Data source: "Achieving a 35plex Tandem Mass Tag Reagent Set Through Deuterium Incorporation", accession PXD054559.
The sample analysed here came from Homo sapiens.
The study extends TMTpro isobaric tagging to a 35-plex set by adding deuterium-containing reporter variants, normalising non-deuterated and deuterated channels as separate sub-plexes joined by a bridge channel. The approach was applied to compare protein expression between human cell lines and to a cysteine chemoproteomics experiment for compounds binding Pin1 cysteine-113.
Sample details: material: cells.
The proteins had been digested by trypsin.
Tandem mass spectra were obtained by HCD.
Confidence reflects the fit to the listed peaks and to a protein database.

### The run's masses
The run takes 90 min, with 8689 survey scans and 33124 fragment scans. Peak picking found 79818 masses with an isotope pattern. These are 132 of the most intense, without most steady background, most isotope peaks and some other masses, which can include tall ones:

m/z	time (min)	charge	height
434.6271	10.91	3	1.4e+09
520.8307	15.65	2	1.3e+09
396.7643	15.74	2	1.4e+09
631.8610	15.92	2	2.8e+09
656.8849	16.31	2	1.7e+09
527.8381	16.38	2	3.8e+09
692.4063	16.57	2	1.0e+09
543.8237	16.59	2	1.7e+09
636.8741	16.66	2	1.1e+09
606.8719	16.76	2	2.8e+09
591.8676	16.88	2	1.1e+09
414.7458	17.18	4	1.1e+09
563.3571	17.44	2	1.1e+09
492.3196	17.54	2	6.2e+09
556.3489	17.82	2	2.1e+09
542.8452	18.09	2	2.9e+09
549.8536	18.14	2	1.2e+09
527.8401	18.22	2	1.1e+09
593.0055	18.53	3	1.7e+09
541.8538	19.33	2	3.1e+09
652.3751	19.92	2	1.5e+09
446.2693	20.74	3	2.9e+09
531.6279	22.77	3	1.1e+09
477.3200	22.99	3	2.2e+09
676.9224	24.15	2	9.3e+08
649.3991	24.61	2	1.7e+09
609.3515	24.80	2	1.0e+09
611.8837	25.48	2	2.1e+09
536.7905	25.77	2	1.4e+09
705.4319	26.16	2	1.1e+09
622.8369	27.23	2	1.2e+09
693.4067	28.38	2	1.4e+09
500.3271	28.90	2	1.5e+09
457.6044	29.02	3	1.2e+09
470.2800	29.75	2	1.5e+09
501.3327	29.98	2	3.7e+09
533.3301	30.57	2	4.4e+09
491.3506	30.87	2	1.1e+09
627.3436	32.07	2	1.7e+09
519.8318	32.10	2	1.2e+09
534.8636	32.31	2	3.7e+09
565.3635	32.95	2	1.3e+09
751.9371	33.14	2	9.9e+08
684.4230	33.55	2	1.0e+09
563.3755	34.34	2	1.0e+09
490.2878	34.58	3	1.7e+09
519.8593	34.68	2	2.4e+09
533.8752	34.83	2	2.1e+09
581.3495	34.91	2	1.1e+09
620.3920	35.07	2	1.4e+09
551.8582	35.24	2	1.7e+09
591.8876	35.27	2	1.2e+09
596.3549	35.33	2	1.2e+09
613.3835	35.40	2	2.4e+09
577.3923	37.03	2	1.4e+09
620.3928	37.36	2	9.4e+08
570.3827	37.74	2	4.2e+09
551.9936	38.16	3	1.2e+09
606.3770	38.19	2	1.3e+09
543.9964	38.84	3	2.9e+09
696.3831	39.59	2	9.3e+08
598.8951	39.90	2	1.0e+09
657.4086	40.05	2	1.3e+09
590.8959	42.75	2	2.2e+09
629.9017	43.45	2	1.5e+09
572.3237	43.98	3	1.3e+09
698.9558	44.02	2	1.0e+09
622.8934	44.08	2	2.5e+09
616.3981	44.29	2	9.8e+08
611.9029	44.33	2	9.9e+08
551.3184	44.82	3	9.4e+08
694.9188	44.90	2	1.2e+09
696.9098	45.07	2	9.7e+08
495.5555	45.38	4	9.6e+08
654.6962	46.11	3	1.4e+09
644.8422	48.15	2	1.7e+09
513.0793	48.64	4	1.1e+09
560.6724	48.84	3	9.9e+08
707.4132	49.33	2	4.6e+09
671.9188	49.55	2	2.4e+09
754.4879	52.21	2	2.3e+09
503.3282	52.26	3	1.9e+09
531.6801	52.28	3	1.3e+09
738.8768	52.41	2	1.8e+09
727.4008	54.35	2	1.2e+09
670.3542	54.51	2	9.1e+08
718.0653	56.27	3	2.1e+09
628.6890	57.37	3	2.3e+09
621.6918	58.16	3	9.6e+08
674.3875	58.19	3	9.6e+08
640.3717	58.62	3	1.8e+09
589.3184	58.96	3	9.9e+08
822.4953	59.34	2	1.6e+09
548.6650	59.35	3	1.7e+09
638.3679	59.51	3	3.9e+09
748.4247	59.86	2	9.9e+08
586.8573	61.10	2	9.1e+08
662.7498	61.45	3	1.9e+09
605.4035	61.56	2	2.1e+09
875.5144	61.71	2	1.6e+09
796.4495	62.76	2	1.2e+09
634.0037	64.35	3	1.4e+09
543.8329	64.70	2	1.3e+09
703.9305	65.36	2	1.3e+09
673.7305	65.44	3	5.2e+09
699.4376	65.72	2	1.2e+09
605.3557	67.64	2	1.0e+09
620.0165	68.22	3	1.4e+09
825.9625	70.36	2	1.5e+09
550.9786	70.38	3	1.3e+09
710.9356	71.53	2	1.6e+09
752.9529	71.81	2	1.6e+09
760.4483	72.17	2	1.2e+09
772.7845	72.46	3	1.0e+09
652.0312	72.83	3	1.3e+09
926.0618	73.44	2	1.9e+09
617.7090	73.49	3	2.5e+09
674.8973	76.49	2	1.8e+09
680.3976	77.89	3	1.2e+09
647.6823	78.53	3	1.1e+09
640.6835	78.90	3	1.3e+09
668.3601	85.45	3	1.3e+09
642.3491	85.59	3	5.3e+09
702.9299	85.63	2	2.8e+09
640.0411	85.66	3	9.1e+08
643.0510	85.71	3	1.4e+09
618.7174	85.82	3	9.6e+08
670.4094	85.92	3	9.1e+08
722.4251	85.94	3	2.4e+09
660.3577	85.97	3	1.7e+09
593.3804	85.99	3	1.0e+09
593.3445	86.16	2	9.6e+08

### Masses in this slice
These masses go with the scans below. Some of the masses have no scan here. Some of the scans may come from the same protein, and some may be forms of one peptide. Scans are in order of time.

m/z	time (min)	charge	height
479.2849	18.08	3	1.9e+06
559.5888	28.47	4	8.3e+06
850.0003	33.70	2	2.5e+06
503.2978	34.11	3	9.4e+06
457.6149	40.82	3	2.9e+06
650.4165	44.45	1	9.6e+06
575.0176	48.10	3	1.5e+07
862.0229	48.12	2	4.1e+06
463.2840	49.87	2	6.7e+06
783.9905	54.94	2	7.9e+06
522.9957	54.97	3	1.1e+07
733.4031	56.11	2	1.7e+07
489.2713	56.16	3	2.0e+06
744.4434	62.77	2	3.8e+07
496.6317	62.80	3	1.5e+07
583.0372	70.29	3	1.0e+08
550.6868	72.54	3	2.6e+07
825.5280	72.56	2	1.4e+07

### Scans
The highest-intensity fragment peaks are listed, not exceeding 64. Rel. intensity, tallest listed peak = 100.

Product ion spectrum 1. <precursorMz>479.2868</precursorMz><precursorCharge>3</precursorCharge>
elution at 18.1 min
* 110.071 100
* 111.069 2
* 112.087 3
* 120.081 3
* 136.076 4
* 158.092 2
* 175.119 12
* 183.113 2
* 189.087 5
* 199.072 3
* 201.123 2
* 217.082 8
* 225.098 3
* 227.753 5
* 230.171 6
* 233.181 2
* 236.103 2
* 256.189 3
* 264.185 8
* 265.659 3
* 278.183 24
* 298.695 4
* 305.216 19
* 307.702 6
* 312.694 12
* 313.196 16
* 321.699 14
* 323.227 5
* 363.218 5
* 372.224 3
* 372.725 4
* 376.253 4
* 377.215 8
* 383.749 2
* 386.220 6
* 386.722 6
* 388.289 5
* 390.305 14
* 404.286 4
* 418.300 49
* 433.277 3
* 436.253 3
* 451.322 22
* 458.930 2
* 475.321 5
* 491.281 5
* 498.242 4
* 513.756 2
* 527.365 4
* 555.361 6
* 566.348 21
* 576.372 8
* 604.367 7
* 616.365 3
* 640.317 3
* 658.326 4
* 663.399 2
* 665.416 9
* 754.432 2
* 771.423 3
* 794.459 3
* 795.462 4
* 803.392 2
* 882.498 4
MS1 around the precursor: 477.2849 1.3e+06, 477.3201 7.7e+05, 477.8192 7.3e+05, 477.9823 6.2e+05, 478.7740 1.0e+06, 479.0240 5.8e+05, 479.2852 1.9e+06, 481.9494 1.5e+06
Potential peptides:
- (+304.21)-LHSEVDK(+304.21) | 99%
From: Phosphatidylinositol 3,4,5-trisphosphate 5-phosphatase 2 (INPPL1, O15357)
Ions assigned: 110.071: H immonium; 189.087: SE-CO internal; 199.072: SE-H2O internal; 217.082: SE internal; 225.098: HS internal; 278.183: b2++; 305.216: intact tag; 312.694: b3-H2O++; 321.699: b3++; 377.215: b4-H2O++; 386.220: b4++; 390.305: a1; 418.300: b1; 451.322: y1; 527.365: a2; 555.361: b2; 566.348: y2; 665.416: y3; 794.459: y4

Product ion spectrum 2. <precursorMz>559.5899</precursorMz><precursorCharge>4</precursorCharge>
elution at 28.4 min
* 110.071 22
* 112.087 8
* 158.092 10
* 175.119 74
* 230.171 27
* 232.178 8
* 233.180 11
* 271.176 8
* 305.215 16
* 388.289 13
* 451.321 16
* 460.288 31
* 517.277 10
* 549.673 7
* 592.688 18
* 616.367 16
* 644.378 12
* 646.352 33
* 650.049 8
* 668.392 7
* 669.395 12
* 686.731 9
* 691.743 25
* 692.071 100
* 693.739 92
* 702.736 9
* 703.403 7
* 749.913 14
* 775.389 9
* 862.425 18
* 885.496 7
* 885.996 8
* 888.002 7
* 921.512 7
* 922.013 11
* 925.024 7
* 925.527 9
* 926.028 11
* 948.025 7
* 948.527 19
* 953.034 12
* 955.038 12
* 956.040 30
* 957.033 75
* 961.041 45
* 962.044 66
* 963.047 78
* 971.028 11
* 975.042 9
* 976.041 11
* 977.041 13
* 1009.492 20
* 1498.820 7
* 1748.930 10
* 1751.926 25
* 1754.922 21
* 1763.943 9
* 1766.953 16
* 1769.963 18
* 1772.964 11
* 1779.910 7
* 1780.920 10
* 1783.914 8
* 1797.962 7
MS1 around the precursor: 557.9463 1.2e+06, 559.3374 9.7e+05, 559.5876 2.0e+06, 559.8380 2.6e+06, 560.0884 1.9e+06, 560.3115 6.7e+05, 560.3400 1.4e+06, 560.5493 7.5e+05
Potential peptides:
- (+304.21)-K(+304.21)GK(+304.21)FSEGEATLR | 99%
From: Glutamine--tRNA ligase (QARS1, P47897)
Ions assigned: 112.087: R-NH3 immonium; 158.092: y1-NH3; 175.119: y1; 271.176: y2-NH3; 305.215: intact tag; 460.288: y4; 549.673: b7+++; 592.688: b8+++; 616.367: b9+++; 646.352: y6; 650.049: b10+++; 749.913: y11++; 775.389: y7; 862.425: y8; 1009.492: y9; 1498.820: y11

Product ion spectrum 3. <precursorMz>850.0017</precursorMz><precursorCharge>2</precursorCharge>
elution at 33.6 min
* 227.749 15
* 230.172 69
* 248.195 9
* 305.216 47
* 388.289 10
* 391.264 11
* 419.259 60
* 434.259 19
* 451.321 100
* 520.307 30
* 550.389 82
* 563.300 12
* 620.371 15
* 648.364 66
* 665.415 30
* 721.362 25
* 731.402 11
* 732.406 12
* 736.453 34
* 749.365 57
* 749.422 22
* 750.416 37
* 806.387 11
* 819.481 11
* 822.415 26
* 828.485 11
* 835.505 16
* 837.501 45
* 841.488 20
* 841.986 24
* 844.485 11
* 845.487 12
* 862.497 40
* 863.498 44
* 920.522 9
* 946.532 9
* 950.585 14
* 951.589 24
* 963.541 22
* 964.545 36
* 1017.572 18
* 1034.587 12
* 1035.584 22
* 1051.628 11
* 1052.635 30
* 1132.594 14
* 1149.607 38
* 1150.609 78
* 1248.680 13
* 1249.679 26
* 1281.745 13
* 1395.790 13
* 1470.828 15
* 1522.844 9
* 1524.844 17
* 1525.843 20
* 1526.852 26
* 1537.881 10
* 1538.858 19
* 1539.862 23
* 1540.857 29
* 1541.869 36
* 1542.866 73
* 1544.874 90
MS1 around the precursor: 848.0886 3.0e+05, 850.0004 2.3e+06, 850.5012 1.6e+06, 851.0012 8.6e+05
Potential peptides:
- (+304.21)-NTQTLTADVK(+304.21) | 99%
From: Centromere-associated protein E (CENPE, Q02224)
Ions assigned: 305.216: intact tag; 391.264: a1; 419.259: b1; 451.321: y1; 520.307: b2; 550.389: y2; 620.371: a3; 648.364: b3; 665.415: y3; 731.402: b4-H2O; 736.453: y4; 837.501: y5; 841.488: precursor-NH3++; 841.986: precursor-NH3++ M+1; 844.485: b5-H2O; 862.497: b5; 863.498: b5 M+1; 950.585: y6; 963.541: b6; 1034.587: b7; 1051.628: y7; 1149.607: b8; 1248.680: b9

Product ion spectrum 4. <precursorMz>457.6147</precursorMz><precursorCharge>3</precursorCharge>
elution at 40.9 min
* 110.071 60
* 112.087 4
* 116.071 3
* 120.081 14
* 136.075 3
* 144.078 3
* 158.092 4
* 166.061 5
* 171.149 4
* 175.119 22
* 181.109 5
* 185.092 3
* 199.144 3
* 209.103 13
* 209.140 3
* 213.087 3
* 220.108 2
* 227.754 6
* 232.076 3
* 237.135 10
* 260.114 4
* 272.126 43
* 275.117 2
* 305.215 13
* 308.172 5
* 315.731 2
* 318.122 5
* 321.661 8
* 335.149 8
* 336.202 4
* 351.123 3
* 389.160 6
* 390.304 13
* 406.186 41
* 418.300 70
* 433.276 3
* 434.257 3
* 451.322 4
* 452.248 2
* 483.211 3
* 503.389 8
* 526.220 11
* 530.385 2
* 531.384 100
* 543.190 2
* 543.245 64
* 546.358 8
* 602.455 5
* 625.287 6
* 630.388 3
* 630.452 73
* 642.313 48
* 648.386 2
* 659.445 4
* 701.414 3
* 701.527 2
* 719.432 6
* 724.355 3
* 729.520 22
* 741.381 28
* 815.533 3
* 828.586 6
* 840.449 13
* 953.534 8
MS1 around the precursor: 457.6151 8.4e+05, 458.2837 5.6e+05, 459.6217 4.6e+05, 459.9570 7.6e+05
Potential peptides:
- (+304.21)-LIVVVHAC(+57.02)R | 99%
From: Extended synaptotagmin-2 (ESYT2, A0FGR8)
Ions assigned: 110.071: H immonium; 112.087: R-NH3 immonium; 158.092: y1-NH3; 171.149: VV-CO internal; 175.119: y1; 181.109: HA-CO internal; 199.144: VV internal; 209.103: HA internal; 209.140: VH-CO internal; 232.076: AC(+57.02) internal; 237.135: VH internal; 272.126: y4++; 305.215: intact tag; 308.172: VHA internal; 318.122: y2-NH3; 321.661: y5++; 335.149: y2; 336.202: VVH internal; 389.160: y3-NH3; 390.304: a1; 406.186: y3; 418.300: b1; 503.389: a2; 526.220: y4-NH3; 531.384: b2; 543.245: y4; 602.455: a3; 625.287: y5-NH3; 630.452: b3; 642.313: y5; 701.527: a4; 724.355: y6-NH3; 729.520: b4; 741.381: y6; 828.586: b5; 840.449: y7; 953.534: y8

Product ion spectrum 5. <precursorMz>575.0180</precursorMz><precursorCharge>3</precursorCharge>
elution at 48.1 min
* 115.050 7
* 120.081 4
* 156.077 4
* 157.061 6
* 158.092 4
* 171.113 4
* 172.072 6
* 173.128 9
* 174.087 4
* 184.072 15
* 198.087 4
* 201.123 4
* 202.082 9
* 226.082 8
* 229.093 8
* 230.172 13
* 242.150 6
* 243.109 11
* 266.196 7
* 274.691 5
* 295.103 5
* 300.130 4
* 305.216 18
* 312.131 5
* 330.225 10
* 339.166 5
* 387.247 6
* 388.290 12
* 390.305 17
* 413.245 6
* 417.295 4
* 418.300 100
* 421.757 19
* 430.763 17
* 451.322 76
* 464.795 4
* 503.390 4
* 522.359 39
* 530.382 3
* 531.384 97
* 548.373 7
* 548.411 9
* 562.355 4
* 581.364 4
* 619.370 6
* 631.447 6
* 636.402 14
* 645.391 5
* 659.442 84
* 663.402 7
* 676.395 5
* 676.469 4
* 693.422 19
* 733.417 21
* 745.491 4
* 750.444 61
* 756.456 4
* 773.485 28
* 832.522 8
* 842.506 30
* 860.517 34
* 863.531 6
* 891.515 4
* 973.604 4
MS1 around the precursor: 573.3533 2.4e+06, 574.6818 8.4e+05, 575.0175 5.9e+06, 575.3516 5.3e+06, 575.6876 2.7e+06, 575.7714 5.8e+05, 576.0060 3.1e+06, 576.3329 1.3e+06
Potential peptides:
- (+304.21)-ILQNSLGGNAK(+304.21) | 99%
From: Centromere-associated protein E (CENPE, Q02224)
Ions assigned: 115.050: GG internal; 171.113: LG internal; 172.072: GN internal; 173.128: SL-CO internal; 174.087: NS-CO internal; 184.072: NS-H2O internal; 201.123: SL internal; 202.082: NS internal; 229.093: GGN internal; 242.150: LQ internal; 243.109: QN internal; 300.130: GGNA internal; 305.216: intact tag; 390.305: a1; 418.300: b1; 451.322: y1; 503.390: a2; 522.359: y2; 531.384: b2; 619.370: y3-NH3; 631.447: a3; 636.402: y3; 659.442: b3; 676.395: y4-NH3; 693.422: y4; 733.417: y5-NH3; 745.491: a4; 750.444: y5; 756.456: b4-NH3; 773.485: b4; 832.522: a5; 842.506: b5-H2O; 860.517: b5; 863.531: y6; 973.604: b6

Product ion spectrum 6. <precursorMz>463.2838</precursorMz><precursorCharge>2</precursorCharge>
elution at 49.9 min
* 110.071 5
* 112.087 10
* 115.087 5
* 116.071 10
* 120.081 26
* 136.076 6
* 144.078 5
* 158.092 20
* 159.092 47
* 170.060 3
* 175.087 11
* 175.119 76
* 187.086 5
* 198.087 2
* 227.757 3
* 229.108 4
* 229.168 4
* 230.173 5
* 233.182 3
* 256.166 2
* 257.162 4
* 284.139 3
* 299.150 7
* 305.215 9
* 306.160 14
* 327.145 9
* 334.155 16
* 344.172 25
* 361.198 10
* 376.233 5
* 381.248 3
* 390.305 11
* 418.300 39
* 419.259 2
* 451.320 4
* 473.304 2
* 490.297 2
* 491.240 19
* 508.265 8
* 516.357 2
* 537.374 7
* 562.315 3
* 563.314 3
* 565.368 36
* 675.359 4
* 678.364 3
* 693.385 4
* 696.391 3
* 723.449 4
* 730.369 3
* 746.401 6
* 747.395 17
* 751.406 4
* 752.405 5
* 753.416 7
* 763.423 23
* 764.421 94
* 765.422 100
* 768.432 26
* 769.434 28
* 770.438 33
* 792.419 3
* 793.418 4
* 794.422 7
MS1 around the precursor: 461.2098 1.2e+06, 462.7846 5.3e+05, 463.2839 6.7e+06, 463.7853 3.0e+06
Potential peptides: no confident match

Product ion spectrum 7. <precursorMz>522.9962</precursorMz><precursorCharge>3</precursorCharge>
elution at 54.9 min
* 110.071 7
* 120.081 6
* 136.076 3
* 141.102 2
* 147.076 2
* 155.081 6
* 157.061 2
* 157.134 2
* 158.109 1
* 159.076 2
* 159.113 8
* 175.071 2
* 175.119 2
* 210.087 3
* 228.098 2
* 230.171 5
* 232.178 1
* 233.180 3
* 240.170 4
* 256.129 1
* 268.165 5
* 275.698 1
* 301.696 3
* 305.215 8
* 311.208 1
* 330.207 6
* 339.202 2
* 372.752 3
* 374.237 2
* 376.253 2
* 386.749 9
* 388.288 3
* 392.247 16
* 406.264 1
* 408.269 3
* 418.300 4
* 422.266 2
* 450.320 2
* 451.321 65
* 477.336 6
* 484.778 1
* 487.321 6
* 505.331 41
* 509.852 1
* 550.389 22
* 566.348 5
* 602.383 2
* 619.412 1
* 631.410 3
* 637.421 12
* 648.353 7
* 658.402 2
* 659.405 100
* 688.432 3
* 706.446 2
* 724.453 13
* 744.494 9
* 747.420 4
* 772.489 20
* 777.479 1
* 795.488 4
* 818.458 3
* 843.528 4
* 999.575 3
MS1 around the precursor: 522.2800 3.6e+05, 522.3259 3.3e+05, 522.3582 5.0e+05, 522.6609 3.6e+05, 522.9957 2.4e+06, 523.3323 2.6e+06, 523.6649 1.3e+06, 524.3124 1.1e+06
Potential peptides:
- (+304.21)-SLPGLASSVK(+304.21) | 99%
From: Probable ATP-dependent RNA helicase DDX28 (DDX28, Q9NUL7)
Ions assigned: 147.076: SS-CO internal; 155.081: PG internal; 157.061: SS-H2O internal; 159.076: AS internal; 175.071: SS internal; 268.165: LPG internal; 275.698: y2++; 305.215: intact tag; 339.202: PGLA internal; 392.247: b1; 451.321: y1; 477.336: a2; 487.321: b2-H2O; 505.331: b2; 550.389: y2; 602.383: b3; 619.412: y3-H2O; 631.410: a4; 637.421: y3; 659.405: b4; 706.446: y4-H2O; 724.453: y4; 744.494: a5; 772.489: b5; 777.479: y5-H2O; 795.488: y5; 843.528: b6; 999.575: b8-H2O

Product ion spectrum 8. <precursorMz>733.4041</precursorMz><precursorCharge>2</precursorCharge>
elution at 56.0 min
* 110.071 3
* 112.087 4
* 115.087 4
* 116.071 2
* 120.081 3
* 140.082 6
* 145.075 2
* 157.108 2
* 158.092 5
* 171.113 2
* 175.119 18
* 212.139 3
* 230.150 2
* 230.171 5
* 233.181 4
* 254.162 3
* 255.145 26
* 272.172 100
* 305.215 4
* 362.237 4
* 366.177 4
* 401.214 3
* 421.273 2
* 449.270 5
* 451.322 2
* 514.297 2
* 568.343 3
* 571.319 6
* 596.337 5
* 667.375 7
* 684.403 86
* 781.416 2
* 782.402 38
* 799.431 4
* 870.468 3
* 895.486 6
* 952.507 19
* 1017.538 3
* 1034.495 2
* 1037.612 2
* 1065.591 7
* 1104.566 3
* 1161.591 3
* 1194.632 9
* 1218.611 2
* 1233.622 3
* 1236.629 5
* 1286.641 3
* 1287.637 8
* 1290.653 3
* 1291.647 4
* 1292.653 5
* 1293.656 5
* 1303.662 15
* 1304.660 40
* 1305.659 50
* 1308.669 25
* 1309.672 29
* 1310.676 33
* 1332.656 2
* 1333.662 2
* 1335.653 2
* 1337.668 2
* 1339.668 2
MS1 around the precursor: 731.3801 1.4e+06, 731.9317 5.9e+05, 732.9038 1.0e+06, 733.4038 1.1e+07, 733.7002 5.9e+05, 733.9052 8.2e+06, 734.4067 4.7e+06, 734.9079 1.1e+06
Potential peptides:
- (+304.21)-GSFADLGLEPR | 99%
From: Probable ATP-dependent RNA helicase DDX28 (DDX28, Q9NUL7)
Ions assigned: 112.087: R-NH3 immonium; 120.081: F immonium; 157.108: y1-H2O; 158.092: y1-NH3; 171.113: LG internal; 175.119: y1; 254.162: y2-H2O; 255.145: y2-NH3; 272.172: y2; 305.215: intact tag; 362.237: b1; 401.214: y3; 421.273: a2; 449.270: b2; 514.297: y4; 568.343: a3; 571.319: y5; 596.337: b3; 667.375: b4; 684.403: y6; 781.416: y7-H2O; 782.402: b5; 799.431: y7; 870.468: y8; 895.486: b6; 952.507: b7; 1017.538: y9; 1065.591: b8; 1104.566: y10; 1194.632: b9

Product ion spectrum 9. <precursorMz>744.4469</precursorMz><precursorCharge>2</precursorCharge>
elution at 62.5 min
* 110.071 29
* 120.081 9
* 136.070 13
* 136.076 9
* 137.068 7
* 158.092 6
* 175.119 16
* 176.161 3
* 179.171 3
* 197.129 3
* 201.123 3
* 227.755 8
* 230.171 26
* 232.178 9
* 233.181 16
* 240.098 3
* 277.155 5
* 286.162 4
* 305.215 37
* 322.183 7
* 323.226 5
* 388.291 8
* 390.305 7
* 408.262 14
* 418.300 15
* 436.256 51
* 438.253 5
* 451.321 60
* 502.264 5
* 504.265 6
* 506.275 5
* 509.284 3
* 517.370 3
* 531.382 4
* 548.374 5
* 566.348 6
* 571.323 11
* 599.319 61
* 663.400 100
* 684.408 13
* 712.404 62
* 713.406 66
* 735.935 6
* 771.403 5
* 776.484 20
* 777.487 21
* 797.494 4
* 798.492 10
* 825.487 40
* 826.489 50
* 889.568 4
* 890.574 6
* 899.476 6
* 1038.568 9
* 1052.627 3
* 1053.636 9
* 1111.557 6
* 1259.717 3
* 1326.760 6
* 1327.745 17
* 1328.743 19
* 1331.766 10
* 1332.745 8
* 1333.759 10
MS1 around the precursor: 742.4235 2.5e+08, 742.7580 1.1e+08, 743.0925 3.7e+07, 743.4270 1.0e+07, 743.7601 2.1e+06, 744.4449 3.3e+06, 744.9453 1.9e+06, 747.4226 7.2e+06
Potential peptides:
- (+304.21)-MYLLPDK(+304.21) | 99%
From: Extended synaptotagmin-2 (ESYT2, A0FGR8)
Ions assigned: 136.076: Y immonium; 277.155: YL internal; 305.215: intact tag; 408.262: a1; 436.256: b1; 451.321: y1; 566.348: y2; 571.323: a2; 599.319: b2; 663.400: y3; 684.408: a3; 712.404: b3; 735.935: precursor-NH3++; 776.484: y4; 797.494: a4; 825.487: b4; 889.568: y5; 1052.627: y6

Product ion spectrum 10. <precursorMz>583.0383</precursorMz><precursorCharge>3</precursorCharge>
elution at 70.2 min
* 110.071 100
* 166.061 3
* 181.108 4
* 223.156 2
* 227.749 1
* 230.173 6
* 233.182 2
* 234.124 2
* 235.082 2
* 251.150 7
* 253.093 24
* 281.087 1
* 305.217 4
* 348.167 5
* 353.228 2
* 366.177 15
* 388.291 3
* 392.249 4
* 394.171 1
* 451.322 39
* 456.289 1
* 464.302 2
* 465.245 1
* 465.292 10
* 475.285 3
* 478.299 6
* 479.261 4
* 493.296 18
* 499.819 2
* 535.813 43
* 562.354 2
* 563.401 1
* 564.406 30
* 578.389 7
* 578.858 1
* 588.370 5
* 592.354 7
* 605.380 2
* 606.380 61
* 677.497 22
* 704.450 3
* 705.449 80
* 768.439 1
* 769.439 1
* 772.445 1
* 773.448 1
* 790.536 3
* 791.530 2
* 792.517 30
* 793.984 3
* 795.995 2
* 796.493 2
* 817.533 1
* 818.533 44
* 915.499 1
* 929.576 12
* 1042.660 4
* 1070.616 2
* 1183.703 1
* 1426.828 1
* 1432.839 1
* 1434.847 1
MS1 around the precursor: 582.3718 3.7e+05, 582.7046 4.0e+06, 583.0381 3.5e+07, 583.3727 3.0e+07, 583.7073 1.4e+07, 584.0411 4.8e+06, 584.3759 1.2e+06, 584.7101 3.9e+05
Potential peptides:
- (+304.21)-STLVLHDLLK(+304.21) | 99%
From: Breakpoint cluster region protein (BCR, P11274) (or a close relative)
Ions assigned: 110.071: H immonium; 223.156: LH-CO internal; 251.150: LH internal; 253.093: HD internal; 305.217: intact tag; 366.177: LHD internal; 392.249: b1; 451.322: y1; 456.289: y5-H2O++; 465.245: VLHD internal; 465.292: y5++; 475.285: b2-H2O; 478.299: b6++; 479.261: LHDL internal; 493.296: b2; 535.813: b7++; 564.406: y2; 578.389: a3; 588.370: b3-H2O; 592.354: b8++; 606.380: b3; 705.449: b4; 790.536: a5; 792.517: y4; 818.533: b5; 929.576: y5; 1042.660: y6; 1070.616: b7; 1183.703: b8

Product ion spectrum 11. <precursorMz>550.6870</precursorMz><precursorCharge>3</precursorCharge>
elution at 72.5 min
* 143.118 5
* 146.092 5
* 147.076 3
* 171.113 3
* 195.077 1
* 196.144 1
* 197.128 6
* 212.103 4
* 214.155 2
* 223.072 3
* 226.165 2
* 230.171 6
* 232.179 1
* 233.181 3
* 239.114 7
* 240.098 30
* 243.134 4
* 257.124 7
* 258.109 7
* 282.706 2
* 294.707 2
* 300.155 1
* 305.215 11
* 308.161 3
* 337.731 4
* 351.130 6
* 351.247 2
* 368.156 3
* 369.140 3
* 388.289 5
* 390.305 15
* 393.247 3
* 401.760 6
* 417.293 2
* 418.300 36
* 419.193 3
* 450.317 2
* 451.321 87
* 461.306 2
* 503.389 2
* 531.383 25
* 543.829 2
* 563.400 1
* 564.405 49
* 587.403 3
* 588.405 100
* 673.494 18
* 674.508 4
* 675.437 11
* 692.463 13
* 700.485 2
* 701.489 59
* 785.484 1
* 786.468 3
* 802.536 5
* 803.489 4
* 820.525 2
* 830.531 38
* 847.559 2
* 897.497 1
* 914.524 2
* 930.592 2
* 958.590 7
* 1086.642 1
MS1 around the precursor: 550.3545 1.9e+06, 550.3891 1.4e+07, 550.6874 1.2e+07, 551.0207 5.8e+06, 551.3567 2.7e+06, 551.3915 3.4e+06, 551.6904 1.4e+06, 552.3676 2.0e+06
Potential peptides:
- (+304.21)-ILGLEQQLK(+304.21) | 99%
From: Cingulin (CGN, Q9P2M7)
Ions assigned: 143.118: LG-CO internal; 171.113: LG internal; 226.165: y1++; 240.098: EQ-H2O internal; 243.134: LE internal; 257.124: QQ internal; 258.109: EQ internal; 282.706: y2++; 300.155: GLE internal; 305.215: intact tag; 390.305: a1; 418.300: b1; 451.321: y1; 503.389: a2; 531.383: b2; 564.405: y2; 588.405: b3; 673.494: a4; 675.437: y3-NH3; 692.463: y3; 701.489: b4; 802.536: a5; 803.489: y4-NH3; 820.525: y4; 830.531: b5; 930.592: a6; 958.590: b6; 1086.642: b7

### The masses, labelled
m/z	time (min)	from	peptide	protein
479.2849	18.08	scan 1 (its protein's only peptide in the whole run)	(+304.21)-LHSEVDK(+304.21)	INPPL1 (rests on one peptide)
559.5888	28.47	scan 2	(+304.21)-K(+304.21)GK(+304.21)FSEGEATLR	QARS1
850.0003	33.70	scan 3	(+304.21)-NTQTLTADVK(+304.21)	CENPE
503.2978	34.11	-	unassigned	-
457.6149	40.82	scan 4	(+304.21)-LIVVVHAC(+57.02)R	ESYT2
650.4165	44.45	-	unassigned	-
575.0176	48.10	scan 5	(+304.21)-ILQNSLGGNAK(+304.21)	CENPE
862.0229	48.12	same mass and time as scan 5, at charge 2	(+304.21)-ILQNSLGGNAK(+304.21)	CENPE
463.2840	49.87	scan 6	unassigned	-
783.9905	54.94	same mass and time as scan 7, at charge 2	(+304.21)-SLPGLASSVK(+304.21)	DDX28
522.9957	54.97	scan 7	(+304.21)-SLPGLASSVK(+304.21)	DDX28
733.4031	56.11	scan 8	(+304.21)-GSFADLGLEPR	DDX28
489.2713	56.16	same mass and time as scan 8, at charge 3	(+304.21)-GSFADLGLEPR	DDX28
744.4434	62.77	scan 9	(+304.21)-MYLLPDK(+304.21)	ESYT2
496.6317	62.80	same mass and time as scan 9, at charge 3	(+304.21)-MYLLPDK(+304.21)	ESYT2
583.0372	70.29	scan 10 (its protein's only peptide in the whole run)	(+304.21)-STLVLHDLLK(+304.21)	BCR (or a close relative) (rests on one peptide)
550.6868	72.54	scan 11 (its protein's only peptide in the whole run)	(+304.21)-ILGLEQQLK(+304.21)	CGN (rests on one peptide)
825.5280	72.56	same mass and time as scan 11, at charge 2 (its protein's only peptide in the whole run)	(+304.21)-ILGLEQQLK(+304.21)	CGN (rests on one peptide)

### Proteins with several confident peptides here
- Scans 3 and 5: 2 peptides of Centromere-associated protein E (CENPE, Q02224). These scans cover residues 291-301 and 1025-1034 of its 2701 residues.
- Scans 4 and 9: 2 peptides of Extended synaptotagmin-2 (ESYT2, A0FGR8). These scans cover residues 803-811 and 827-833 of its 921 residues.
- Scans 7 and 8: 2 peptides of Probable ATP-dependent RNA helicase DDX28 (DDX28, Q9NUL7). These scans cover residues 126-136 and 524-533 of its 540 residues.